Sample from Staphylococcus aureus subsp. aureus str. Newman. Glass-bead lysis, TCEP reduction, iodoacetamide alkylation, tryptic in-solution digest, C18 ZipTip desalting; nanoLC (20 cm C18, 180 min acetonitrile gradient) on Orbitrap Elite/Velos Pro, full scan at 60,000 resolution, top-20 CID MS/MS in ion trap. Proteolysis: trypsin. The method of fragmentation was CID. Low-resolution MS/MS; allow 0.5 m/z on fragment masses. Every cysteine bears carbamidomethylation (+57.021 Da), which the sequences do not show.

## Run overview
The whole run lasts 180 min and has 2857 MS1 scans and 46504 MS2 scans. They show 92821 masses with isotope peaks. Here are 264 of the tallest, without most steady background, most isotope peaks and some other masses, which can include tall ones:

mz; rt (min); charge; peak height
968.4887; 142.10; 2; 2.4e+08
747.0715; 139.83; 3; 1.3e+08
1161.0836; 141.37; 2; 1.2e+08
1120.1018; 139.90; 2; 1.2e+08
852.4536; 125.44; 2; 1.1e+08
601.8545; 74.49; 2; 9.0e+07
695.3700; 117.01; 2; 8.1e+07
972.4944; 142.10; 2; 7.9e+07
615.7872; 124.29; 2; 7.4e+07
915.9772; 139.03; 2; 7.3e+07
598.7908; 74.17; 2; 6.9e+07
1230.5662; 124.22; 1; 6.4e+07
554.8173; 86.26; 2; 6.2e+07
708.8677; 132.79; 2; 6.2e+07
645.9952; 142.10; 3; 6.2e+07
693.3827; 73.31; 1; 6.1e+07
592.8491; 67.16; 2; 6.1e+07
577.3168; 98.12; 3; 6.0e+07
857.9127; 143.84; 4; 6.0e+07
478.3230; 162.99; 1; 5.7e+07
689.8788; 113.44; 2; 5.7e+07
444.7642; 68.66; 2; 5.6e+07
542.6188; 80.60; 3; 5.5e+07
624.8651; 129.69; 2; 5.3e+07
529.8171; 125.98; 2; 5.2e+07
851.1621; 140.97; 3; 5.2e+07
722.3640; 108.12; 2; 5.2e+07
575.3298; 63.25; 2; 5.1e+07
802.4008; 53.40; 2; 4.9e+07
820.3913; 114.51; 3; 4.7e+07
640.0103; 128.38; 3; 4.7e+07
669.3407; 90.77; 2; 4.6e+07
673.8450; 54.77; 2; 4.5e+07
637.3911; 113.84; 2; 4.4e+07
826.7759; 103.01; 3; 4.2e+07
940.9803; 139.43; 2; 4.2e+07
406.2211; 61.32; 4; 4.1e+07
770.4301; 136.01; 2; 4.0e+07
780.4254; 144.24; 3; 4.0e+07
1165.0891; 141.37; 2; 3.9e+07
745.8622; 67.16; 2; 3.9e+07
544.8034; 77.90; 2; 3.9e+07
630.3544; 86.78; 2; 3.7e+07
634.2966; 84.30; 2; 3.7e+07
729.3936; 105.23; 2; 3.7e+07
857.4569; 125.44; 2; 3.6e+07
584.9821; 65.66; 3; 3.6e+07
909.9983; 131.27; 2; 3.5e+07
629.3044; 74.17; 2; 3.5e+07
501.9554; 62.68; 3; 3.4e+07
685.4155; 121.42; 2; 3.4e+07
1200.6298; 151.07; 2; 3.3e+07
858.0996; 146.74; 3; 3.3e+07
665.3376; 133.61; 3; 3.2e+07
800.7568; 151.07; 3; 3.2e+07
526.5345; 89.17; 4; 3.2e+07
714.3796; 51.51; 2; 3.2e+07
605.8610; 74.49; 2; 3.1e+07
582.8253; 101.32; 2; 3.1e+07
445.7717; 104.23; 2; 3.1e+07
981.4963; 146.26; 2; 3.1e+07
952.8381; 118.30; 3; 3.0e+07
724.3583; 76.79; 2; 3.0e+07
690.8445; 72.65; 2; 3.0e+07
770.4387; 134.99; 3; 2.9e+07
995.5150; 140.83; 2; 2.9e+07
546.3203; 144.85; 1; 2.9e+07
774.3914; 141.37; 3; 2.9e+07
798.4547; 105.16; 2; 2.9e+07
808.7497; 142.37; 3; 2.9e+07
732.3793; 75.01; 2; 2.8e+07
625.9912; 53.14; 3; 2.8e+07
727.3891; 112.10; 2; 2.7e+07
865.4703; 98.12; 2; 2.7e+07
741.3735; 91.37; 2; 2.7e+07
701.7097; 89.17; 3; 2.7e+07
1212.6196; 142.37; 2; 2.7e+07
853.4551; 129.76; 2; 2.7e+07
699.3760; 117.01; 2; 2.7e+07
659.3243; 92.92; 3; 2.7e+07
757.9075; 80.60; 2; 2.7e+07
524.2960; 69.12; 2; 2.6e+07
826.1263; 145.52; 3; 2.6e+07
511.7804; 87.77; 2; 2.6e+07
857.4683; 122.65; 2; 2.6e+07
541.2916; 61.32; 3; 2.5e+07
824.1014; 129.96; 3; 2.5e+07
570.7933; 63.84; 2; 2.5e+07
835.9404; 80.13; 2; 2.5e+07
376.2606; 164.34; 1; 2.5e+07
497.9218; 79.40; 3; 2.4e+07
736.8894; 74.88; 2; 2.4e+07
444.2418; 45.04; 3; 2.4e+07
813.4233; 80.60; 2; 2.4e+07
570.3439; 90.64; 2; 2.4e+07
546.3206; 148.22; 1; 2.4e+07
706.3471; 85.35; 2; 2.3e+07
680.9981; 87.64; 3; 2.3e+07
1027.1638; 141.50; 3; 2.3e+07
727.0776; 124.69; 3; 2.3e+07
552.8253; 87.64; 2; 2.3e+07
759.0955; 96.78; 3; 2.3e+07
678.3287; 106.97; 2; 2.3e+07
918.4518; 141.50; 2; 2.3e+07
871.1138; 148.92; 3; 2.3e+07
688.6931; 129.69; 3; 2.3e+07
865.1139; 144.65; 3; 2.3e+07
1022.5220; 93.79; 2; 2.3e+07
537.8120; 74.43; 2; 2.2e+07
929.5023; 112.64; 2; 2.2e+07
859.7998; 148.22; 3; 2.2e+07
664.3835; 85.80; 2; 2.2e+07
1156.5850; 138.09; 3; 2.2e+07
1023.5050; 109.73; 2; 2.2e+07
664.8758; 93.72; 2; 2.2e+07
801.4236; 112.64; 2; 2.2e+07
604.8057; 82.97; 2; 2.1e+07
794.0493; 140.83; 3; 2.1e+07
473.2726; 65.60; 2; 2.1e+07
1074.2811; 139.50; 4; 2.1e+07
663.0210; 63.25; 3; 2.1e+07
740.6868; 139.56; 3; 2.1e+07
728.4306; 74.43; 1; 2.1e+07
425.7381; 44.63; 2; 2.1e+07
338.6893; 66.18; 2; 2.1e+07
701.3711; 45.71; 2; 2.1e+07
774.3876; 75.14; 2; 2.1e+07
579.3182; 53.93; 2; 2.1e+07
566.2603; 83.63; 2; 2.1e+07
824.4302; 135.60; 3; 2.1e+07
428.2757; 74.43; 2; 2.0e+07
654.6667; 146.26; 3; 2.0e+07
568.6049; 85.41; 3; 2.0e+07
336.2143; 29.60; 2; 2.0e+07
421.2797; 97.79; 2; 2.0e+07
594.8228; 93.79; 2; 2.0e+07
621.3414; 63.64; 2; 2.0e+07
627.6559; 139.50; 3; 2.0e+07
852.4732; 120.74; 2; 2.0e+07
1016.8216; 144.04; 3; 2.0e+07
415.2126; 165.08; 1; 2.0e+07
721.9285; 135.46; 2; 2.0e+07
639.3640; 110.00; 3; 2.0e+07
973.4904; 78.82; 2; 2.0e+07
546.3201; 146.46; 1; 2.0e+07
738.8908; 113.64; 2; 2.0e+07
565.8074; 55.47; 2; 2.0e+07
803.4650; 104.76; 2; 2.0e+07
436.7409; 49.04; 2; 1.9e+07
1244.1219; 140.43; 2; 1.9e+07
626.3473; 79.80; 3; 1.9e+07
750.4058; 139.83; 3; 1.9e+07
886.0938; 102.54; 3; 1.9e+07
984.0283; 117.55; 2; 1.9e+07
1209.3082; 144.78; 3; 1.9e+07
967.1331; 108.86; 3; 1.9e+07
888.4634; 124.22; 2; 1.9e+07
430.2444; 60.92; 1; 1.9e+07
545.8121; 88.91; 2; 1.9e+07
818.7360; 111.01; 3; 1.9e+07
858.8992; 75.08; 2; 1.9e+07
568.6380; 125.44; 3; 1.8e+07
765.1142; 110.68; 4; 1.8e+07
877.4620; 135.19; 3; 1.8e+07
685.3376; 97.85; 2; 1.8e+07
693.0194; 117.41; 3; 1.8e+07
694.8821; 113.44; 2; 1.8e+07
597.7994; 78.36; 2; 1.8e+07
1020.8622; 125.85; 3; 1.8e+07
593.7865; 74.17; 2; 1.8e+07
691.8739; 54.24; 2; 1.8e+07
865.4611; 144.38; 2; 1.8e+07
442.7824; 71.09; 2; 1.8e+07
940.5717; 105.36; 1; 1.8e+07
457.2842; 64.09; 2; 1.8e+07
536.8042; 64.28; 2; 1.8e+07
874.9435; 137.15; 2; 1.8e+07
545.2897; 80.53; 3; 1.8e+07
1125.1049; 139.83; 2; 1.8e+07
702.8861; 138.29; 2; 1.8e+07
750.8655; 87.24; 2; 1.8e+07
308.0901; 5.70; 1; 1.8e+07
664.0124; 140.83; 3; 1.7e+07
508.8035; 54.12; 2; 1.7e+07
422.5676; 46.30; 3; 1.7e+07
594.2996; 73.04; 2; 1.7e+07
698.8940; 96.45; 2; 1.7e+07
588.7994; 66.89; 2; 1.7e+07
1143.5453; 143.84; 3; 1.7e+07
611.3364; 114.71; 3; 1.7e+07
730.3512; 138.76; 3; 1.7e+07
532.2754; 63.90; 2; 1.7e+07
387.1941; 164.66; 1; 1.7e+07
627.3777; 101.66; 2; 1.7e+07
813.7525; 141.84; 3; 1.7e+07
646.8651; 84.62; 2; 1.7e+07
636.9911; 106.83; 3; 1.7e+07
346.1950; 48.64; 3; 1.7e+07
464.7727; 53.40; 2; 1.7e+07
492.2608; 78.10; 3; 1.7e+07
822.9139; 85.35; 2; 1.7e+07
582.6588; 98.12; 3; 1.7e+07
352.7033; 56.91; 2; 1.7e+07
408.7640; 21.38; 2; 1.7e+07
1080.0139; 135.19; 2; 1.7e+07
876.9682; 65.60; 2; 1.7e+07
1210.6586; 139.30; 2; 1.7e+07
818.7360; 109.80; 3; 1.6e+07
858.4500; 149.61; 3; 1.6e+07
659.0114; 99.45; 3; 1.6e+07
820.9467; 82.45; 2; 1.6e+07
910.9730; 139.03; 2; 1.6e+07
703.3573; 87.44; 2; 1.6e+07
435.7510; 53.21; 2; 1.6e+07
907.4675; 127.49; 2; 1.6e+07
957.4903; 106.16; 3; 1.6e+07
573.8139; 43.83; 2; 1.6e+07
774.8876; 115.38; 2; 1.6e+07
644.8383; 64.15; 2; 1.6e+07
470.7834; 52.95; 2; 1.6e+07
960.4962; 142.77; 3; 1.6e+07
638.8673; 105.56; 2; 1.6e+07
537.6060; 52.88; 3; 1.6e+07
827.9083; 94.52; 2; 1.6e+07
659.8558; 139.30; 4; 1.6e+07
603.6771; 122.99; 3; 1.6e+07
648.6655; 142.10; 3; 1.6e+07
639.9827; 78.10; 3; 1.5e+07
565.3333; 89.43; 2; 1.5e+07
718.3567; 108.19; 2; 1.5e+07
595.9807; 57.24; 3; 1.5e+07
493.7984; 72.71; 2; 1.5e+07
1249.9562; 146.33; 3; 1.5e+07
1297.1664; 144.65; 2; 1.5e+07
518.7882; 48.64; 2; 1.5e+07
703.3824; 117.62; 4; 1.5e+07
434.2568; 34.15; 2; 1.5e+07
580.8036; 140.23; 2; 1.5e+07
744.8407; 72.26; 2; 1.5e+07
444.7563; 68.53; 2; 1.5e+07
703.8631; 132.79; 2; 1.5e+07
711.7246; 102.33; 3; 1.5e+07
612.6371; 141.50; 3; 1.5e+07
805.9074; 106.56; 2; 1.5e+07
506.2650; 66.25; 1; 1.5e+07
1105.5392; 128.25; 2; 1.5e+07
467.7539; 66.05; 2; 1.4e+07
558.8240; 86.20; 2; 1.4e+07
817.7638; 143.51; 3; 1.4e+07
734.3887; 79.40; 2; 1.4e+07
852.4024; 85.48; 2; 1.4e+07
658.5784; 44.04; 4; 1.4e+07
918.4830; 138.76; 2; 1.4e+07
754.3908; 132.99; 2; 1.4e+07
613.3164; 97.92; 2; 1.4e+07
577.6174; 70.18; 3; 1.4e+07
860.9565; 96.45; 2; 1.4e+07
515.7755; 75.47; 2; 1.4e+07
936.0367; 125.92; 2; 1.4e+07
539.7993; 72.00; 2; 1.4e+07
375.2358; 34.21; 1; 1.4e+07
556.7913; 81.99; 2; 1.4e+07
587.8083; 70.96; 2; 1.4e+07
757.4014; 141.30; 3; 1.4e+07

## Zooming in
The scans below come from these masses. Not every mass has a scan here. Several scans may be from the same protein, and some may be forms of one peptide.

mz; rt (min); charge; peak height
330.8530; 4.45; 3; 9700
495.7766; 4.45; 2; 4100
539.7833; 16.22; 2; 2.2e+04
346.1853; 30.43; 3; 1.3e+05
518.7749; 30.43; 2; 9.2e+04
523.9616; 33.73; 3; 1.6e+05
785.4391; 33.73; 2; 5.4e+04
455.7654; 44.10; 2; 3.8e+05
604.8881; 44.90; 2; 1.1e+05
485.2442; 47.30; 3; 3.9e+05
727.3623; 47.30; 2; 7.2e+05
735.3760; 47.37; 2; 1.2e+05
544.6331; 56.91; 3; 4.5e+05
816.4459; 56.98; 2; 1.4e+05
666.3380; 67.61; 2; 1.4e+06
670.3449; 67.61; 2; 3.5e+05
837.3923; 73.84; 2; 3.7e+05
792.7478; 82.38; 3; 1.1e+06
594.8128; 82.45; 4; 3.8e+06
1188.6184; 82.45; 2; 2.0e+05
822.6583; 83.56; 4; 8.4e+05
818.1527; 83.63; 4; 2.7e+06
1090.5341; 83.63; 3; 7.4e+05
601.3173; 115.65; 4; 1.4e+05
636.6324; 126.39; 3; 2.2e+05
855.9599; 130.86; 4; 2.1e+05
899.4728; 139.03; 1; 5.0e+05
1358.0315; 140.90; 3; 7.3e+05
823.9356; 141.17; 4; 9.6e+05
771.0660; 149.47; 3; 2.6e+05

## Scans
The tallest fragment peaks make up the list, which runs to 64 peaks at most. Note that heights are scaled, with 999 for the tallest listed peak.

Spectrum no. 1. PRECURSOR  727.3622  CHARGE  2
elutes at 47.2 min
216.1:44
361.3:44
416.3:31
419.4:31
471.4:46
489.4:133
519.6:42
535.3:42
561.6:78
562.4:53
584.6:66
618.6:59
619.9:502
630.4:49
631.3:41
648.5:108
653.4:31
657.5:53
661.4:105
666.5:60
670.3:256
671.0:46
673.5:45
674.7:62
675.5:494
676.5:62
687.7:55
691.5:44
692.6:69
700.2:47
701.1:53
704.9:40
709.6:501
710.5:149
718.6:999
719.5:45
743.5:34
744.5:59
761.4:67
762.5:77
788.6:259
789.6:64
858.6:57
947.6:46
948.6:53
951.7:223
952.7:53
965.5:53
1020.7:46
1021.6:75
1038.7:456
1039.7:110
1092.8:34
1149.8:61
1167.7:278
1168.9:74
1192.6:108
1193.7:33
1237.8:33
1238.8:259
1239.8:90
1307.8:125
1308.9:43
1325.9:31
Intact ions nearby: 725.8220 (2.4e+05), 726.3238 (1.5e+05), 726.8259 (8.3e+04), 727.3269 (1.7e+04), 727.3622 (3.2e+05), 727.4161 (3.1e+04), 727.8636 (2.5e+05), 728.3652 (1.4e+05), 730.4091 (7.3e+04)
Candidate: NTAESYLGEKVDK
Conf.: near certain, 99%
Close rivals: none
Labelled peaks: 361.3 y3+ | 489.4 y4+ | 618.6 y5+ | 675.5 y6+ | 788.6 y7+ | 951.7 y8+ | 1038.7 y9+ | 1167.7 y10+ | 584.6 y10++ | 1238.8 y11+ | 619.9 y11++ | 670.3 y12++ | 216.1 b2+ | 416.3 b4+ | 666.5 b6+ | 965.5 b9+ | 1192.6 b11+ | 1307.8 b12+ | 471.4 y4-H2O+ | 657.5 y6-H2O+ | 1020.7 y9-H2O+ | 1021.6 y9-NH3+ | 1149.8 y10-H2O+ | 661.4 y12-H2O++ | 648.5 b6-H2O+ | 762.5 b7-NH3+ | 947.6 b9-H2O+ | 948.6 b9-NH3+ | 718.6 precursor-H2O++ | 676.5 y6+ 13C | 789.6 y7+ 13C | 952.7 y8+ 13C | 1039.7 y9+ 13C | 1168.9 y10+ 13C | 1193.7 b11+ 13C | 1239.8 y11+ 13C | 1308.9 b12+ 13C

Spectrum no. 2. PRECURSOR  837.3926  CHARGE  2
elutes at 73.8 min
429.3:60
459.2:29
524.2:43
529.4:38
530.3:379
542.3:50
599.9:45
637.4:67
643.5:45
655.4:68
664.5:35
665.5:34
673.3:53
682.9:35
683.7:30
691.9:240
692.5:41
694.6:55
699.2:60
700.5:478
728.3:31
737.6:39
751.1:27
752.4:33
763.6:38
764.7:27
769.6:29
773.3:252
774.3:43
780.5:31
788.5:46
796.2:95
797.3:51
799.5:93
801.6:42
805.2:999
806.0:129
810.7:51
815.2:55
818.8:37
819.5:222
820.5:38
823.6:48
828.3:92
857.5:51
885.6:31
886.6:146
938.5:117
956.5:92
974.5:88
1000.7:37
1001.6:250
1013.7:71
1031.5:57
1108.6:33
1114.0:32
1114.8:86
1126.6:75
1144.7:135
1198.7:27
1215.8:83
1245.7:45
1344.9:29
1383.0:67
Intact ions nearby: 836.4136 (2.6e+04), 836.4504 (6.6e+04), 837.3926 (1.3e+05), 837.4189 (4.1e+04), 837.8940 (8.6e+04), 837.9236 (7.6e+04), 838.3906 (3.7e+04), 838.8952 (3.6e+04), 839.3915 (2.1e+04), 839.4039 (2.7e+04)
Candidate: EAEETLDSVGITCNK[Label:13C(6)15N(2)]
Conf.: near certain, 99%
Close rivals: none
Labelled peaks: 429.3 y3+ | 530.3 y4+ | 643.5 y5+ | 700.5 y6+ | 799.5 y7+ | 886.6 y8+ | 1001.6 y9+ | 1114.8 y10+ | 1215.8 y11+ | 1344.9 y12+ | 737.6 y13++ | 773.3 y14++ | 459.2 b4+ | 673.3 b6+ | 788.5 b7+ | 974.5 b9+ | 1031.5 b10+ | 1144.7 b11+ | 1245.7 b12+ | 1198.7 y11-NH3+ | 542.3 b5-H2O+ | 655.4 b6-H2O+ | 857.5 b8-H2O+ | 956.5 b9-H2O+ | 1126.6 b11-H2O+ | 828.3 precursor-H2O++

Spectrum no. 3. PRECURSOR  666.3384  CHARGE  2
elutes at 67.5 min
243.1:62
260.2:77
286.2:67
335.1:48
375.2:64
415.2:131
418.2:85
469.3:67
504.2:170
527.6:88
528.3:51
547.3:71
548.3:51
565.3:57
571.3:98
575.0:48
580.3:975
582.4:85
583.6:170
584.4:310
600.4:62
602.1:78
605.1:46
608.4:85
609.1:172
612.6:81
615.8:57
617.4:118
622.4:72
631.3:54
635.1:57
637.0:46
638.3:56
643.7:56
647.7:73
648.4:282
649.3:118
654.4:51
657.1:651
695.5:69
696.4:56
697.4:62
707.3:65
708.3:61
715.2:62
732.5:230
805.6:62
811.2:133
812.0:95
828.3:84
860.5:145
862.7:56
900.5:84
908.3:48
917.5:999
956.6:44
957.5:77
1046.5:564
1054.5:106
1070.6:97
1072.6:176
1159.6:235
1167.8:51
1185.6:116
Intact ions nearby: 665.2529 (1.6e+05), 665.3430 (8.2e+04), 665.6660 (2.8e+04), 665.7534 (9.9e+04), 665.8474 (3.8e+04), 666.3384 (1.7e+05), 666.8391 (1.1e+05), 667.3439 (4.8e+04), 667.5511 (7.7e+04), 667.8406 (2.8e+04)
Candidate: TALEGQDIEDIK
Conf.: near certain, 99%
Close rivals: none
Labelled peaks: 260.2 y2+ | 375.2 y3+ | 504.2 y4+ | 617.4 y5+ | 732.5 y6+ | 860.5 y7+ | 917.5 y8+ | 1046.5 y9+ | 1159.6 y10+ | 580.3 y10++ | 615.8 y11++ | 286.2 b3+ | 415.2 b4+ | 828.3 b8+ | 957.5 b9+ | 1072.6 b10+ | 1185.6 b11+ | 243.1 y2-NH3+ | 900.5 y8-NH3+ | 571.3 y10-H2O++ | 582.4 b6-H2O+ | 697.4 b7-H2O+ | 1054.5 b10-H2O+ | 657.1 precursor-H2O++

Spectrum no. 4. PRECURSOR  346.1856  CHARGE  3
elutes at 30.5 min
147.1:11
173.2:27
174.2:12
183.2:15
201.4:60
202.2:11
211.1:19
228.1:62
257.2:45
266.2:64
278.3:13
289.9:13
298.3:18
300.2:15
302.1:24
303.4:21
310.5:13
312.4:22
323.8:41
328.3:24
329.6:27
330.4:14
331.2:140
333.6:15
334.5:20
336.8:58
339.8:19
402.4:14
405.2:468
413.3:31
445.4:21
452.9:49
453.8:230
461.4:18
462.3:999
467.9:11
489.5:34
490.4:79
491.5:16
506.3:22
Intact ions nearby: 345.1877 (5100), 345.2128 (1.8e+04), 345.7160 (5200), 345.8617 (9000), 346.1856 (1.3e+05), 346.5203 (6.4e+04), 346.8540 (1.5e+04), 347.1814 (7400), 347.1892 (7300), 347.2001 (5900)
Candidate: INYDEVRK
Conf.: near certain, 99%
Close rivals: none
Labelled peaks: 303.4 y2+ | 266.2 y4++ | 323.8 y5++ | 405.2 y6++ | 462.3 y7++ | 228.1 b2+ | 506.3 b4+

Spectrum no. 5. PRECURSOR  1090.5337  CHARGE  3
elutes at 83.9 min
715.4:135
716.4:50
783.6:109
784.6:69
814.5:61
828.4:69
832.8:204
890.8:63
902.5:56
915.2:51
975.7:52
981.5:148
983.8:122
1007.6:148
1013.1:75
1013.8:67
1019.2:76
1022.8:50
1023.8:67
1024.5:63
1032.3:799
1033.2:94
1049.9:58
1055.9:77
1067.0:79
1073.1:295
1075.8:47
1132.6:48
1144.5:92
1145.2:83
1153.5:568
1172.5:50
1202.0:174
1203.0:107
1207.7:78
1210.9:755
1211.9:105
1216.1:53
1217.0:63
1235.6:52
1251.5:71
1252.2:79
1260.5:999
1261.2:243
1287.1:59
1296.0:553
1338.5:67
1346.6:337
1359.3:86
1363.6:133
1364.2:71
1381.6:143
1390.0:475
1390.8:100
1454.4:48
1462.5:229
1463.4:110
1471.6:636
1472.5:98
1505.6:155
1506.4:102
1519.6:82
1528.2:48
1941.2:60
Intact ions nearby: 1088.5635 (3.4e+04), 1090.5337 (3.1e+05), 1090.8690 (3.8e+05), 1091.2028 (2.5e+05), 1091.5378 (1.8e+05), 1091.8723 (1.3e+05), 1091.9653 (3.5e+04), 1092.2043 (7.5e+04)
Candidate: SQIYSTAVDNQPSVDVHVLQGERPMAADNK
Conf.: near certain, 99%
Close rivals: none
Labelled peaks: 902.5 y8+ | 783.6 y14++ | 832.8 y15++ | 890.8 y16++ | 983.8 y18++ | 1032.3 y19++ | 1153.5 y21++ | 1210.9 y22++ | 1260.5 y23++ | 1296.0 y24++ | 1346.6 y25++ | 1390.0 y26++ | 1471.6 y27++ | 981.5 y27+++ | 1207.7 b11+ | 1505.6 b28++ | 1363.6 a13+ | 1144.5 y21-H2O++ or y21-NH3++ | 1202.0 y22-NH3++ or y22-H2O++

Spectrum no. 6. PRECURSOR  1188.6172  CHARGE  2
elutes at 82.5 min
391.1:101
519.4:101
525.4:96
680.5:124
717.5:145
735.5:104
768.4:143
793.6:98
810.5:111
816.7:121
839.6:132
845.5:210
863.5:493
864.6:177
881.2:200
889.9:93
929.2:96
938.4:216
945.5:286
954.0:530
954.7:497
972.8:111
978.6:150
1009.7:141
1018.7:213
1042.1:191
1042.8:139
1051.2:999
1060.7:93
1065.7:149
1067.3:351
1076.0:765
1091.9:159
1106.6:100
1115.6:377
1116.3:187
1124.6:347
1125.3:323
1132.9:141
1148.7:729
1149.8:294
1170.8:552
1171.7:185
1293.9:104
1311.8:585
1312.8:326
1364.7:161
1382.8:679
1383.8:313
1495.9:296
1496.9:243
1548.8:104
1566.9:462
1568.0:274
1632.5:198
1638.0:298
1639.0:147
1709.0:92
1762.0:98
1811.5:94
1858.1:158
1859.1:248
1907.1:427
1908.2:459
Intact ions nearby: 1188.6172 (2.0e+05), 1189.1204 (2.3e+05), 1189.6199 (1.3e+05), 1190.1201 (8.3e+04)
Candidate: IINEPTAAALAYGLDKTDKDEK
Conf.: near certain, 99%
Close rivals: none
Labelled peaks: 519.4 y4+ | 735.5 y6+ | 863.5 y7+ | 978.6 y8+ | 1148.7 y10+ | 1311.8 y11+ | 1382.8 y12+ | 1495.9 y13+ | 1566.9 y14+ | 1638.0 y15+ | 1709.0 y16+ | 1907.1 y18+ | 954.0 y18++ | 1018.7 y19++ | 810.5 b8+ | 1065.7 b11+ | 1858.1 b18+ | 1051.2 b20++ | 1115.6 b21++ | 717.5 y6-H2O+ | 845.5 y7-H2O+ | 1548.8 y14-H2O+ | 1009.7 y19-H2O++ | 793.6 b8-NH3+ | 1149.8 y10+ 13C | 1312.8 y11+ 13C | 1383.8 y12+ 13C | 1568.0 y14+ 13C | 1639.0 y15+ 13C | 1908.2 y18+ 13C

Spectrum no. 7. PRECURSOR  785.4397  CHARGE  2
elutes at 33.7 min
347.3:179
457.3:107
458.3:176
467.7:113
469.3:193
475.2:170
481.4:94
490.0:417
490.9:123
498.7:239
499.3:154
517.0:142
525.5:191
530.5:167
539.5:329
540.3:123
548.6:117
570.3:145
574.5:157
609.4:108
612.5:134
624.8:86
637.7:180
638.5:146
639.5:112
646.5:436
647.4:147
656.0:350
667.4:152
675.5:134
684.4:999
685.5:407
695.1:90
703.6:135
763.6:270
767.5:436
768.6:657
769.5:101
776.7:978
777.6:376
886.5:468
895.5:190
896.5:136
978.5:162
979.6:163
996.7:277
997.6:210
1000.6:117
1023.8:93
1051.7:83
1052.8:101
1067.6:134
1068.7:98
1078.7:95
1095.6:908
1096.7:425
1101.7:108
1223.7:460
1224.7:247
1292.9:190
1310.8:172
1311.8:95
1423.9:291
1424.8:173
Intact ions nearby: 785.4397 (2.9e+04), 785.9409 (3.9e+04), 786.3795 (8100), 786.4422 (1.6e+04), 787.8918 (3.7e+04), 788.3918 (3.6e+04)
Candidate: RQAITNPNTVQSIK
Conf.: near certain, 99%
Close rivals: none
Labelled peaks: 347.3 y3+ | 475.2 y4+ | 574.5 y5+ | 675.5 y6+ | 886.5 y8+ | 1000.6 y9+ | 1101.7 y10+ | 469.3 b4+ | 570.3 b5+ | 684.4 b6+ | 895.5 b8+ | 996.7 b9+ | 1095.6 b10+ | 1223.7 b11+ | 612.5 b11++ | 1310.8 b12+ | 656.0 b12++ | 1423.9 b13+ | 457.3 y4-H2O+ | 458.3 y4-NH3+ | 667.4 b6-NH3+ | 978.5 b9-H2O+ | 979.6 b9-NH3+ | 1078.7 b10-NH3+ | 1067.6 a10+ | 776.7 precursor-H2O++ | 685.5 b6+ 13C | 896.5 b8+ 13C | 997.6 b9+ 13C | 1096.7 b10+ 13C | 1224.7 b11+ 13C | 1311.8 b12+ 13C | 1424.8 b13+ 13C

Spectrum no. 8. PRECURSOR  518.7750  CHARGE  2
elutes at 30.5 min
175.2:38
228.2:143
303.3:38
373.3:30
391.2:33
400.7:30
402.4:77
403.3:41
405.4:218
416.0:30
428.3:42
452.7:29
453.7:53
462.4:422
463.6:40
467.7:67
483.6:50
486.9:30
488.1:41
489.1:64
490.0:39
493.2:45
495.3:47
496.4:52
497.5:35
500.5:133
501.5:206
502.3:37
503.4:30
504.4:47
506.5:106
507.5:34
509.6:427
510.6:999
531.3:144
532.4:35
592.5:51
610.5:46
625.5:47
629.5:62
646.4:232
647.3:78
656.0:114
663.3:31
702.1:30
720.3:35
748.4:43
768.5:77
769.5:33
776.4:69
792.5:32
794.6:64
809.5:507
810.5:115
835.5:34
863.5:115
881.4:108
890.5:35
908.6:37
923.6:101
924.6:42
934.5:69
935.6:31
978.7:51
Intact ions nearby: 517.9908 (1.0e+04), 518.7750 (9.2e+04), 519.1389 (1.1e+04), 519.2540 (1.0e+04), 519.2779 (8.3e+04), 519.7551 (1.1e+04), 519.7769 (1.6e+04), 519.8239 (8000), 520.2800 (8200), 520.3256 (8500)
Same neutral mass as scan 4, in a different charge state and at about the same time. Recurring here: that scan's b2+, b4+, y2+, y6++ and y7++.
Candidate: INYDEVRK
Conf.: near certain, 99%
Close rivals: none
Labelled peaks: 303.3 y2+ | 402.4 y3+ | 531.3 y4+ | 646.4 y5+ | 809.5 y6+ | 405.4 y6++ | 923.6 y7+ | 462.4 y7++ | 228.2 b2+ | 391.2 b3+ | 506.5 b4+ | 890.5 b7+ | 629.5 y5-NH3+ | 792.5 y6-NH3+ | 373.3 b3-H2O+ | 509.6 precursor-H2O++ | 507.5 b4+ 13C | 532.4 y4+ 13C | 647.3 y5+ 13C | 810.5 y6+ 13C | 924.6 y7+ 13C

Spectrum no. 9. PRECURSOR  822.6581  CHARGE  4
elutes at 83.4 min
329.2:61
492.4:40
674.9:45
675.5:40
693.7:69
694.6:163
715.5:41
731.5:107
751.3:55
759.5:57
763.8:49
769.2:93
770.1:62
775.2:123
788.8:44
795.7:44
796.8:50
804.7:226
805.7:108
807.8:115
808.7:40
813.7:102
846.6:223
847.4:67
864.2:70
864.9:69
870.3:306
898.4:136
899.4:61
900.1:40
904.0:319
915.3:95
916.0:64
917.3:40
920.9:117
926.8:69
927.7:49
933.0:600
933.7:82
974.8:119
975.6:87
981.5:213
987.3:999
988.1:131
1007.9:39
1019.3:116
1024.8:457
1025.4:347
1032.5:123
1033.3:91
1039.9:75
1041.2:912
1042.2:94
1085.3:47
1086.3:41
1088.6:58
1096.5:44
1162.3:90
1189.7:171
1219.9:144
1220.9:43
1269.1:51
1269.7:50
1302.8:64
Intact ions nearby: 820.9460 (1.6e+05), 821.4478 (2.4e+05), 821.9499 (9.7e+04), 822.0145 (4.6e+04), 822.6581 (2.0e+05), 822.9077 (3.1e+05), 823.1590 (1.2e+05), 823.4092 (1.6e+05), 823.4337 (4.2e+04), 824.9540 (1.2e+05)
Relative to scan 5, the neutral mass is about 18.02 Da heavier. Shifted by that mass, divided by the ion's charge: that scan's y19++ to 1041.2, y21++ to 1162.3, y22++ to 1219.9, y23++ to 1269.1, y27+++ to 987.3.
Candidate: SQIYSTAVDNQPSVDVHVLQGER[Label:13C(6)15N(4)]PMAADNK[Label:13C(6)15N(2)]
Conf.: very likely, 85%
Close rivals: none
Labelled peaks: 1041.2 y19++ | 694.6 y19+++ | 1162.3 y21++ | 775.2 y21+++ | 1219.9 y22++ | 813.7 y22+++ | 1269.1 y23++ | 846.6 y23+++ | 870.3 y24+++ | 904.0 y25+++ | 933.0 y26+++ | 987.3 y27+++ | 1024.8 y28+++ | 329.2 b3+ | 492.4 b4+ | 751.3 b7+ | 1088.6 y10-H2O+ | 1189.7 b11-H2O+

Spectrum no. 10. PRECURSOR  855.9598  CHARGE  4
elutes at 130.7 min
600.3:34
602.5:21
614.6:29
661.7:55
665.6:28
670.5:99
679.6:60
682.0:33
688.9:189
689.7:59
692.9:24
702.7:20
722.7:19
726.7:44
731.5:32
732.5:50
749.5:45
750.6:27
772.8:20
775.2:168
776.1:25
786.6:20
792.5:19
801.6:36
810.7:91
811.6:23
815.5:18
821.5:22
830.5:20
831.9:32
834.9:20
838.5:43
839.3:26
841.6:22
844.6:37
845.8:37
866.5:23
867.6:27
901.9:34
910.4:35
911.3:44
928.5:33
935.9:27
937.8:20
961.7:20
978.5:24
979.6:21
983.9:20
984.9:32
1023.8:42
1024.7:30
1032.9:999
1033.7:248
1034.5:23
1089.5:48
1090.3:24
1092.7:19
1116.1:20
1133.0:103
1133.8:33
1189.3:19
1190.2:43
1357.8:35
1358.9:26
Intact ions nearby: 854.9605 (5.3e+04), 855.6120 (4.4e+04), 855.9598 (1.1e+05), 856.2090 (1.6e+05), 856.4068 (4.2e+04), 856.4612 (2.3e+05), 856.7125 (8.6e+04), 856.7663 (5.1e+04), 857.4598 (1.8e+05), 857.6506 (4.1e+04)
Candidate: KDLSGVSQTQISLPFISAGENGPLHLEVNLTR
Conf.: very likely, 90%
Close rivals: none
Labelled peaks: 602.5 y5+ | 731.5 y6+ | 844.6 y7+ | 775.2 y14++ | 810.7 y15++ | 1032.9 y19++ | 688.9 y19+++ | 1133.0 y21++ | 600.3 b6+ | 815.5 b8+ | 1357.8 b13+ | 670.5 b7-NH3+ or b13-H2O++ | 1358.9 b13+ 13C

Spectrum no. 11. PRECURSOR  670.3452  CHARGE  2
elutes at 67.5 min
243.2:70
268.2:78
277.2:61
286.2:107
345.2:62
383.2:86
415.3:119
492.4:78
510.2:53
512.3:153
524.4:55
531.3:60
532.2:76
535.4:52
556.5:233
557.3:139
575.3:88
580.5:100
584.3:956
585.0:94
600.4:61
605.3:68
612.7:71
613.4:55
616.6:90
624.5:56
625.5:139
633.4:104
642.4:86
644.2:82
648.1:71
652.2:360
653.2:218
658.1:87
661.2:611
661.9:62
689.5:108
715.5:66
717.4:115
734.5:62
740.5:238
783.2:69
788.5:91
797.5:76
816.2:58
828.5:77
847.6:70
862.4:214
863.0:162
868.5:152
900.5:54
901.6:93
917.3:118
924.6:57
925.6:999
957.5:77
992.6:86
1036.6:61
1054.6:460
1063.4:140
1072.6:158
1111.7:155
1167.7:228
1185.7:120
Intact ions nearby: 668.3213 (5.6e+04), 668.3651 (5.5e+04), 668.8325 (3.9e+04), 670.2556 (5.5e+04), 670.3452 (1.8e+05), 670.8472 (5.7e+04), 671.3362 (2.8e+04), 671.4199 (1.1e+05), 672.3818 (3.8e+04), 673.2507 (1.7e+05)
Against scan 3, the neutral mass is about 8.01 Da heavier. Recurring here: scan 3's b3+, b4+, b8+, b9+, b10+ and b11+. Moved by the same mass: scan 3's y3+ to 383.2, y4+ to 512.3, y5+ to 625.5, y6+ to 740.5, y7+ to 868.5.
Candidate: TALEGQDIEDIK[Label:13C(6)15N(2)]
Conf.: near certain, 99%
Close rivals: none
Labelled peaks: 383.2 y3+ | 512.3 y4+ | 625.5 y5+ | 740.5 y6+ | 868.5 y7+ | 925.6 y8+ | 1054.6 y9+ | 584.3 y10++ | 286.2 b3+ | 415.3 b4+ | 600.4 b6+ | 715.5 b7+ | 828.5 b8+ | 957.5 b9+ | 1072.6 b10+ | 1185.7 b11+ | 1036.6 y9-H2O+ | 1167.7 y10+ or b11-H2O+ | 661.2 precursor-H2O++

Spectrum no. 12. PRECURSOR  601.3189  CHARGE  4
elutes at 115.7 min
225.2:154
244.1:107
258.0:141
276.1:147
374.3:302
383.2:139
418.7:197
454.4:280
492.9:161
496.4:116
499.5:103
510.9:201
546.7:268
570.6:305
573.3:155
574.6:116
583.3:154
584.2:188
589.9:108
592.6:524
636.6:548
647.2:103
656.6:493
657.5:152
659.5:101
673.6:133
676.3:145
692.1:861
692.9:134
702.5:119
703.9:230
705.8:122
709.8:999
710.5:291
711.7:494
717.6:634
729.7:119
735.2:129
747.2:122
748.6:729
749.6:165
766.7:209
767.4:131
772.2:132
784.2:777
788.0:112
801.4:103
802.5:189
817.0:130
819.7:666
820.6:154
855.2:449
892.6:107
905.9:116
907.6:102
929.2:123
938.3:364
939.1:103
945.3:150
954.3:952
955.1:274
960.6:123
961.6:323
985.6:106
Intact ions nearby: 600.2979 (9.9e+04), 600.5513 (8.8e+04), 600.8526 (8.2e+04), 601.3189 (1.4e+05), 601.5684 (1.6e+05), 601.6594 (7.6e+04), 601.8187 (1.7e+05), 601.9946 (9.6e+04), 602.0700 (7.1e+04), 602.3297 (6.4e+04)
Candidate: [Delta:H(2)C(2)]-IINEPTAAALAYGLDKTDKDEK
Conf.: long shot, 25%
Close rivals: none
Labelled peaks: 276.1 y2+ | 735.2 y6+ | 692.1 y12++ | 748.6 y13++ | 499.5 y13+++ | 784.2 y14++ | 819.7 y15++ | 855.2 y16++ | 570.6 y16+++ | 954.3 y18++ | 636.6 y18+++ | 717.6 y20+++ | 496.4 b4+ | 907.6 b9+ | 709.8 b20+++ | 676.3 b6-H2O+ | 225.2 a2+ | 656.6 y11++ or b13++

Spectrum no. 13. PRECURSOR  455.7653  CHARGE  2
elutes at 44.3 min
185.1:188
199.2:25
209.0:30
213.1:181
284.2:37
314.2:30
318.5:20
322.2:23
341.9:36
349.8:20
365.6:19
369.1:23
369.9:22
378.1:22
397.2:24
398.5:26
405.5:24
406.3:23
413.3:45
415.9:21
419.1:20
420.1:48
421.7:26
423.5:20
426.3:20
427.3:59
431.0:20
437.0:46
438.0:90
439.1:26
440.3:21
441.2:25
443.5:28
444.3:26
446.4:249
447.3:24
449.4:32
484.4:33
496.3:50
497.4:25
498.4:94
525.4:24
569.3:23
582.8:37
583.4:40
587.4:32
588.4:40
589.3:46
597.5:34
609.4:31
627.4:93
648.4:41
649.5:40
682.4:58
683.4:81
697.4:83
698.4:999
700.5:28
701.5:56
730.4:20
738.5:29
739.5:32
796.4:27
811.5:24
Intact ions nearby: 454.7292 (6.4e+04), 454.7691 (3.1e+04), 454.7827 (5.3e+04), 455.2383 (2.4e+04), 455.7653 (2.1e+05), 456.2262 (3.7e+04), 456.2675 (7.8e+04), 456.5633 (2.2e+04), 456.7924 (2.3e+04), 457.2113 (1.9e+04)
Candidate: VIAEAIER[Label:13C(6)15N(4)]
Conf.: near certain, 99%
Close rivals: none
Labelled peaks: 185.1 y1+ | 314.2 y2+ | 427.3 y3+ | 498.4 y4+ | 627.4 y5+ | 698.4 y6+ | 811.5 y7+ | 213.1 b2+ | 284.2 b3+ | 413.3 b4+ | 484.4 b5+ | 597.5 b6+ | 609.4 y5-H2O+

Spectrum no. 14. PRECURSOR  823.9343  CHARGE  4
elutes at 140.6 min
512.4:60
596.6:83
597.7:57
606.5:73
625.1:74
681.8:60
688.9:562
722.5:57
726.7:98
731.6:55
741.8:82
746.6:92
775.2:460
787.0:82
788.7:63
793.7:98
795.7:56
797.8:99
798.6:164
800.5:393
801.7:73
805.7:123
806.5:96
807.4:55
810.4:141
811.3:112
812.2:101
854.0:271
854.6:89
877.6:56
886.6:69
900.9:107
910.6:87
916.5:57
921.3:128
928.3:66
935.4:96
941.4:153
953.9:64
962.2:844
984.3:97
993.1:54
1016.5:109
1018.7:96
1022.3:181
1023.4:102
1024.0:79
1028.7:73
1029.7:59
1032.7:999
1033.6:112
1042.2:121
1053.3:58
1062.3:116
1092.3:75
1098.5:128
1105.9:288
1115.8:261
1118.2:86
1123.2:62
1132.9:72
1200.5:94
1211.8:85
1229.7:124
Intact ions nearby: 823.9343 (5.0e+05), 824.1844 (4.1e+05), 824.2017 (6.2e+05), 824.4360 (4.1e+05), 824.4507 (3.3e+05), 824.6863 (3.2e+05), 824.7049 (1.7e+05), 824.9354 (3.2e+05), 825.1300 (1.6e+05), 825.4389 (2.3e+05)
Relative to scan 10, this peptide measures about 128.10 Da lighter. Recurring here: scan 10's y6+, y14++, y15++, y19++, y19+++ and y21++. Shifted by that mass: that scan's b13+ to 1229.7 (b12+ here).
Candidate: DLSGVSQTQISLPFISAGENGPLHLEVNLTR
Conf.: near certain, 99%
Close rivals: none
Labelled peaks: 731.6 y6+ | 596.6 y10++ | 625.1 y11++ | 746.6 y13++ | 775.2 y14++ | 810.4 y15++ | 854.0 y16++ | 910.6 y17++ | 984.3 y18++ | 1032.7 y19++ | 688.9 y19+++ | 726.7 y20+++ | 1132.9 y21++ | 941.4 y26+++ | 916.5 b9+ | 1229.7 b12+ | 1098.5 b11-H2O+

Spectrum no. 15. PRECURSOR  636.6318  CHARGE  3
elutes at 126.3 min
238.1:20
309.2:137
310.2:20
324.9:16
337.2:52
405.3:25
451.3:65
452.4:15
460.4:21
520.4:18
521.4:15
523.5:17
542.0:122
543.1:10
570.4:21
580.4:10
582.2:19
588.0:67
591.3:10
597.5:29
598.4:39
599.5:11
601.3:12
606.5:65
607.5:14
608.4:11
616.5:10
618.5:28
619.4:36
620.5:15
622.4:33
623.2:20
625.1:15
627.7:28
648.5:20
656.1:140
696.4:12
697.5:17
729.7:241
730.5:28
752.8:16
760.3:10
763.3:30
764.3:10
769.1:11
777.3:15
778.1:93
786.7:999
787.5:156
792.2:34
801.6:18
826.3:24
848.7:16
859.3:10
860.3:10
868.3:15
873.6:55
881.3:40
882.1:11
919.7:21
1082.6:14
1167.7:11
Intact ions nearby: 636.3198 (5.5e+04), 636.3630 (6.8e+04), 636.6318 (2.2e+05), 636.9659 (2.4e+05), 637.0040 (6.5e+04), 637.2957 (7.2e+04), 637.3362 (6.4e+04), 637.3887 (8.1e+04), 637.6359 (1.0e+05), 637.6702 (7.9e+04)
Candidate: [Delta:H(2)C(2)]-FYNFVEYGVDKDTER
Conf.: very likely, 85%
Close rivals: none
Labelled peaks: 405.3 y3+ | 648.5 y5+ | 763.3 y6+ | 460.4 y8++ | 542.0 y9++ | 606.5 y10++ | 656.1 y11++ | 729.7 y12++ | 786.7 y13++ | 337.2 b2+ | 451.3 b3+ | 598.4 b4+ | 826.3 b6+ | 597.5 y10-H2O++ | 309.2 a2+ | 570.4 a4+ | 452.4 b3+ 13C | 599.5 b4+ 13C | 764.3 y6+ 13C

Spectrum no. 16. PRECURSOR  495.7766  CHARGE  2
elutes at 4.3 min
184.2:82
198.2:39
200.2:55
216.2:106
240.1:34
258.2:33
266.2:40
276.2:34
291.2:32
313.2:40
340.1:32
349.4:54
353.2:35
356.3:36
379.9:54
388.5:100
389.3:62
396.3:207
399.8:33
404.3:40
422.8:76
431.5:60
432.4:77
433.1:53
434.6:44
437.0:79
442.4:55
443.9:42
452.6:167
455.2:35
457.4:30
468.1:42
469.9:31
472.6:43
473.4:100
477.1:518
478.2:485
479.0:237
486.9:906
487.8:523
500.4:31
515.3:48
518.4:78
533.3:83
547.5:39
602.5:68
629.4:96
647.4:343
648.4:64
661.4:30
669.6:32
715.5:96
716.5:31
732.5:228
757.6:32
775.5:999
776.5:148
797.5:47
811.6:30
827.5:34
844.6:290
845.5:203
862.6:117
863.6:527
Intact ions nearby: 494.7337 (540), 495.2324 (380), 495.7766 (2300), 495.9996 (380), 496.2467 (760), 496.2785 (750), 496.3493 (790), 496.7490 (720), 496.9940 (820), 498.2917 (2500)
Candidate: SKKEELEK
Conf.: near certain, 99%
Close rivals: none
Labelled peaks: 276.2 y2+ | 389.3 y3+ | 518.4 y4+ | 647.4 y5+ | 775.5 y6+ | 388.5 y6++ | 452.6 y7++ | 216.2 b2+ | 473.4 b4+ | 602.5 b5+ | 715.5 b6+ | 844.6 b7+ | 258.2 y2-H2O+ | 500.4 y4-H2O+ | 629.4 y5-H2O+ | 757.6 y6-H2O+ | 198.2 b2-H2O+ | 827.5 b7-NH3+ | 486.9 precursor-H2O++ | 648.4 y5+ 13C | 716.5 b6+ 13C | 776.5 y6+ 13C | 845.5 b7+ 13C

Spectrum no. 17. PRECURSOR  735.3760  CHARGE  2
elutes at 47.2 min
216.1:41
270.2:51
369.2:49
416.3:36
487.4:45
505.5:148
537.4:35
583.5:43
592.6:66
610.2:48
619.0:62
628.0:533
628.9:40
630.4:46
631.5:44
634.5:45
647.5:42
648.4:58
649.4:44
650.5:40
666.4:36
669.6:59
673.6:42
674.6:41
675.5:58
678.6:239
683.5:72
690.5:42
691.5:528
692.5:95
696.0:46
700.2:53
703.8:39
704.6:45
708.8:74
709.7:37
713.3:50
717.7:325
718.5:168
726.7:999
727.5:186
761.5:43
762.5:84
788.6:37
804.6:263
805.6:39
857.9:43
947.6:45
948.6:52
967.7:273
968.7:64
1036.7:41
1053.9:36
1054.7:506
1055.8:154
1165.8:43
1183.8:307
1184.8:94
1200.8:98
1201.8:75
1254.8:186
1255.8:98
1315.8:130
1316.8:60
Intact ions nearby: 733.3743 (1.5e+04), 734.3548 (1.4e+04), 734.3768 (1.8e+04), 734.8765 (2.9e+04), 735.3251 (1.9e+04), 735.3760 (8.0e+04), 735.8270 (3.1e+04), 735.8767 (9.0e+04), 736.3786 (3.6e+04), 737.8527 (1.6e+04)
Against scan 1, this peptide measures about 16.03 Da heavier. Recurring here: scan 1's b4+ and b6+. Moved by the same mass: that scan's y4+ to 505.5, y5+ to 634.5, y6+ to 691.5, y7+ to 804.6, y8+ to 967.7.
Candidate: NTAESYLGEK[Label:13C(6)15N(2)]VDK[Label:13C(6)15N(2)]
Conf.: near certain, 99%
Close rivals: none
Labelled peaks: 369.2 y3+ | 505.5 y4+ | 634.5 y5+ | 691.5 y6+ | 804.6 y7+ | 967.7 y8+ | 1054.7 y9+ | 1183.8 y10+ | 1254.8 y11+ | 628.0 y11++ | 678.6 y12++ | 416.3 b4+ | 666.4 b6+ | 1200.8 b11+ | 1315.8 b12+ | 487.4 y4-H2O+ | 673.6 y6-H2O+ | 1036.7 y9-H2O+ | 1165.8 y10-H2O+ | 648.4 b6-H2O+ | 761.5 b7-H2O+ | 762.5 b7-NH3+ | 947.6 b9-H2O+ | 948.6 b9-NH3+ | 726.7 precursor-H2O++ | 692.5 y6+ 13C | 805.6 y7+ 13C | 968.7 y8+ 13C | 1055.8 y9+ 13C | 1184.8 y10+ 13C | 1201.8 b11+ 13C | 1255.8 y11+ 13C | 1316.8 b12+ 13C

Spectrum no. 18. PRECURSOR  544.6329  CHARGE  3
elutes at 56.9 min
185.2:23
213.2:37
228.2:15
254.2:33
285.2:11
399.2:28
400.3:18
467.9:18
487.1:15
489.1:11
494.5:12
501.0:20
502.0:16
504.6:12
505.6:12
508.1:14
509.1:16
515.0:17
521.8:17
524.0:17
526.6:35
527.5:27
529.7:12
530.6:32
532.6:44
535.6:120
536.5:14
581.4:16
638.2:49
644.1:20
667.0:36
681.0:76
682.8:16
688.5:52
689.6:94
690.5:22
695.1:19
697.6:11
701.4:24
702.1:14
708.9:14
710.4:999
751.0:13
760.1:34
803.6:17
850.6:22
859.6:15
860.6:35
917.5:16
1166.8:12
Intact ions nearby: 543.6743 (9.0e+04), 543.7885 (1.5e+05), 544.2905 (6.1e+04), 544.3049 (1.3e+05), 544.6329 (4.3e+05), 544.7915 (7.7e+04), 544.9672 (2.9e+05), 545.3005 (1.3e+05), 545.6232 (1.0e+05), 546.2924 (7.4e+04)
Candidate: IVSGGTDNHLVAVDVK[Label:13C(6)15N(2)]
Conf.: near certain, 99%
Close rivals: none
Labelled peaks: 254.2 y2+ | 667.0 y13++ | 710.4 y14++ | 760.1 y15++ | 213.2 b2+ | 689.6 b14++ | 701.4 y14-H2O++ | 681.0 b14-H2O++

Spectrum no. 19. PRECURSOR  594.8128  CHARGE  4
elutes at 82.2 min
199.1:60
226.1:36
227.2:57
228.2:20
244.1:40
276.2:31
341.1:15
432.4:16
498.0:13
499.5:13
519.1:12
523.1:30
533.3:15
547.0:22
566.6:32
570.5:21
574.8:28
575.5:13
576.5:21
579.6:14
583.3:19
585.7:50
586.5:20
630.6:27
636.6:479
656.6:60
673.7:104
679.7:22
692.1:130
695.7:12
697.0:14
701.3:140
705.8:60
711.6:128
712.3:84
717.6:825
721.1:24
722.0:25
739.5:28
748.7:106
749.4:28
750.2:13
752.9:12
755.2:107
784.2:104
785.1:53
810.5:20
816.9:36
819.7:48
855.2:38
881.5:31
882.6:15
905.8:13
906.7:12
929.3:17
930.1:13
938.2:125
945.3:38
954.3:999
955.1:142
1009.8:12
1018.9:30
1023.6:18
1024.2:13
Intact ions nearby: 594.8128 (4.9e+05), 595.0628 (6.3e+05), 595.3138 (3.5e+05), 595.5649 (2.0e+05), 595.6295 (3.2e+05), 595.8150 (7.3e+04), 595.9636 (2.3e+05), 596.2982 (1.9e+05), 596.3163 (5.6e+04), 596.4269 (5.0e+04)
Candidate: IINEPTAAALAYGLDKTDKDEK
Conf.: near certain, 99%
Close rivals: none
Labelled peaks: 276.2 y2+ | 574.8 y10++ | 656.6 y11++ | 692.1 y12++ | 784.2 y14++ | 819.7 y15++ | 855.2 y16++ | 954.3 y18++ | 636.6 y18+++ | 717.6 y20+++ | 755.2 y21+++ | 227.2 b2+ | 881.5 b9+ | 701.3 b20+++ | 199.1 a2+ | 748.7 y13++ or b15-H2O++ | 882.6 b9+ 13C

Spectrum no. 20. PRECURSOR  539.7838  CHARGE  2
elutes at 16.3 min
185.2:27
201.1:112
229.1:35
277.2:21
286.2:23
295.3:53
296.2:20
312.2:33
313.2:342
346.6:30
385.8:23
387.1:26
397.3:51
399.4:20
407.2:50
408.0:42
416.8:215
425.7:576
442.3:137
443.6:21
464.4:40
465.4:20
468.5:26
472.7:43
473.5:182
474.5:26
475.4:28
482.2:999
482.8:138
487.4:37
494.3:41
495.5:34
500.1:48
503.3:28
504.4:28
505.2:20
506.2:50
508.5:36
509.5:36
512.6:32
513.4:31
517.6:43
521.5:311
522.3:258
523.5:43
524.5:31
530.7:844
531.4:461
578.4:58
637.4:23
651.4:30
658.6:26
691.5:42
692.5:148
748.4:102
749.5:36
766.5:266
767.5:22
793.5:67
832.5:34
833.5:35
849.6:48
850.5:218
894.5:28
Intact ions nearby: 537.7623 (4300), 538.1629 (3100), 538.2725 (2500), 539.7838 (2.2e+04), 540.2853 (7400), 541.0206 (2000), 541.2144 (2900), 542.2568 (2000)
Candidate: DLGTNK[Label:13C(6)15N(2)]EQR[Label:13C(6)15N(4)]
Conf.: near certain, 99%
Close rivals: none
Labelled peaks: 185.2 y1+ | 313.2 y2+ | 442.3 y3+ | 578.4 y4+ | 692.5 y5+ | 793.5 y6+ | 850.5 y7+ | 425.7 y7++ | 482.2 y8++ | 229.1 b2+ | 286.2 b3+ | 637.4 b6+ | 766.5 b7+ | 894.5 b8+ | 295.3 y2-H2O+ | 832.5 y7-H2O+ | 833.5 y7-NH3+ | 416.8 y7-H2O++ | 473.5 y8-H2O++ | 748.4 b7-H2O+ | 201.1 a2+ | 530.7 precursor-H2O++ | 767.5 b7+ 13C

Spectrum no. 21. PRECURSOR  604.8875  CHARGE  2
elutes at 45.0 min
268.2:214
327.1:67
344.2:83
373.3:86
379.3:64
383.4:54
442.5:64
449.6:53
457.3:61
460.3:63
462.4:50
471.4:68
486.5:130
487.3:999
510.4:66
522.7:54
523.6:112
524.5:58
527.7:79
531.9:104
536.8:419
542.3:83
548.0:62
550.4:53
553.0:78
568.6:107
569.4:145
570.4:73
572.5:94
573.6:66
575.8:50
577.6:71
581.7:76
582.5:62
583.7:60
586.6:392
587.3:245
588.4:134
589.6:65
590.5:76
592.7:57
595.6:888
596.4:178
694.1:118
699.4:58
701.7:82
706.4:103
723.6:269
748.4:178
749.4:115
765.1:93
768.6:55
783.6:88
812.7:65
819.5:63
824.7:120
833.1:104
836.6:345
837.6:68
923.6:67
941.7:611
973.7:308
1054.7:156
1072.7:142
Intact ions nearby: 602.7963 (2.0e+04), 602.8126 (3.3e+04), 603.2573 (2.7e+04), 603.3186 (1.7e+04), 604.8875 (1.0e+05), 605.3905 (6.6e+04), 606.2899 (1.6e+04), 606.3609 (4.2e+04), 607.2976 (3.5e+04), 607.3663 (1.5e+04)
Candidate: no peptide assigned

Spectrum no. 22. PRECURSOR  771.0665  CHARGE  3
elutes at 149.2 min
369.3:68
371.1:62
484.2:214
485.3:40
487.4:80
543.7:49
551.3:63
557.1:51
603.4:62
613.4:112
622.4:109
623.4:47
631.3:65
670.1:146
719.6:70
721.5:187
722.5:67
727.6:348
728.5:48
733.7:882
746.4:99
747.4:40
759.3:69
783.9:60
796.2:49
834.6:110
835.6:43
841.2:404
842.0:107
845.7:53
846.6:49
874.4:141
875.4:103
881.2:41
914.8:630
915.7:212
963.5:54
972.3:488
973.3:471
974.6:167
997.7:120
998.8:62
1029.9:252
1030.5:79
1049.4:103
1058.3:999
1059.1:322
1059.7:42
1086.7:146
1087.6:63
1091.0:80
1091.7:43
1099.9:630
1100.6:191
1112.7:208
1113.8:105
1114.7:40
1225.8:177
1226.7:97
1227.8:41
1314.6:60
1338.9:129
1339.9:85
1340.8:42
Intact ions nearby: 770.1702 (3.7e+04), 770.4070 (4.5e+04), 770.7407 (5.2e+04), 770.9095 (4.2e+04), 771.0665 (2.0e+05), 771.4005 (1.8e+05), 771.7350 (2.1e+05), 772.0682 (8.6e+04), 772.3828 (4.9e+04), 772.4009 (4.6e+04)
Candidate: [Delta:H(2)C(2)]-LGGDDFDQVIIDYLVAEFKK
Conf.: very likely, 85%
Close rivals: none
Labelled peaks: 551.3 y4+ | 622.4 y5+ | 721.5 y6+ | 834.6 y7+ | 997.7 y8+ | 1112.7 y9+ | 1225.8 y10+ | 1338.9 y11+ | 670.1 y11++ | 719.6 y12++ | 841.2 y14++ | 914.8 y15++ | 972.3 y16++ | 1029.9 y17++ | 1058.3 y18++ | 369.3 b4+ | 484.2 b5+ | 631.3 b6+ | 746.4 b7+ | 874.4 b8+ | 487.4 b9++ | 1314.6 b12+ | 796.2 b14++ | 845.7 b15++ | 881.2 b16++ | 603.4 a6+ | 613.4 y10++ or b6-H2O+ | 1086.7 y19++ or b10+ | 485.3 b5+ 13C | 623.4 y5+ 13C | 722.5 y6+ 13C | 747.4 b7+ 13C | 835.6 y7+ 13C | 998.8 y8+ 13C | 1113.8 y9+ 13C | 1226.7 y10+ 13C | 1339.9 y11+ 13C

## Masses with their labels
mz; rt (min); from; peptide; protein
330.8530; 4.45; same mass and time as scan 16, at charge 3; SKKEELEK; dnaK
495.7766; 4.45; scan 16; SKKEELEK; dnaK
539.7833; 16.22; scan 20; DLGTNK[Label:13C(6)15N(2)]EQR[Label:13C(6)15N(4)]; dnaK
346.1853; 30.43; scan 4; INYDEVRK; glyA
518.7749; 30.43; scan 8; INYDEVRK; glyA
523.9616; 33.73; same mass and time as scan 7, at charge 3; RQAITNPNTVQSIK; dnaK
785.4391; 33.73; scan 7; RQAITNPNTVQSIK; dnaK
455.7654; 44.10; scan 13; VIAEAIER[Label:13C(6)15N(4)]; glyA
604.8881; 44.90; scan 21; unassigned; -
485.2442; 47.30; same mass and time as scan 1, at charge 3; NTAESYLGEKVDK; dnaK
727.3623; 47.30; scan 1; NTAESYLGEKVDK; dnaK
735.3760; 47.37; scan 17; NTAESYLGEK[Label:13C(6)15N(2)]VDK[Label:13C(6)15N(2)]; dnaK
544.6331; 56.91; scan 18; IVSGGTDNHLVAVDVK[Label:13C(6)15N(2)]; glyA
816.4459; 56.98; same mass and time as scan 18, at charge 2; IVSGGTDNHLVAVDVK[Label:13C(6)15N(2)]; glyA
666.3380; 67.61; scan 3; TALEGQDIEDIK; dnaK
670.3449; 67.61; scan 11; TALEGQDIEDIK[Label:13C(6)15N(2)]; dnaK
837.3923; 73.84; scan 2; EAEETLDSVGITCNK[Label:13C(6)15N(2)]; glyA
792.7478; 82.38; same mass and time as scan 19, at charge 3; IINEPTAAALAYGLDKTDKDEK; dnaK
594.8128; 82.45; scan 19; IINEPTAAALAYGLDKTDKDEK; dnaK
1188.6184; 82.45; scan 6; IINEPTAAALAYGLDKTDKDEK; dnaK
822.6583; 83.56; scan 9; SQIYSTAVDNQPSVDVHVLQGER[Label:13C(6)15N(4)]PMAADNK[Label:13C(6)15N(2)]; dnaK
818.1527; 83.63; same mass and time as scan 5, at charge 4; SQIYSTAVDNQPSVDVHVLQGERPMAADNK; dnaK
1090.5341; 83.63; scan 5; SQIYSTAVDNQPSVDVHVLQGERPMAADNK; dnaK
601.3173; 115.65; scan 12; [Delta:H(2)C(2)]-IINEPTAAALAYGLDKTDKDEK (only a guess); dnaK, if the peptide is right
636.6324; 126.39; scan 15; [Delta:H(2)C(2)]-FYNFVEYGVDKDTER; glyA
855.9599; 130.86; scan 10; KDLSGVSQTQISLPFISAGENGPLHLEVNLTR; dnaK
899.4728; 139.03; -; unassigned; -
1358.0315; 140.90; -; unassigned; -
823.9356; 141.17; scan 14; DLSGVSQTQISLPFISAGENGPLHLEVNLTR; dnaK
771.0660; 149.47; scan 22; [Delta:H(2)C(2)]-LGGDDFDQVIIDYLVAEFKK; dnaK

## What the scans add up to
- Scans 1, 3, 5, 6, 7, 9, 10, 11, 14, 16, 17, 19, 20 and 22: 10 peptides of Chaperone protein DnaK (dnaK, A6QHC3). These scans cover residues 55-68, 99-111, 142-163, 197-216, 241-272, 393-422, 460-468 and 544-563 of its 610 residues. Scan 12 may belong here too.
- Scans 2, 4, 8, 13, 15 and 18: 5 peptides of Serine hydroxymethyltransferase (glyA, A6QIV7). These scans cover residues 10-17, 135-157, 303-318 and 327-341 of its 412 residues.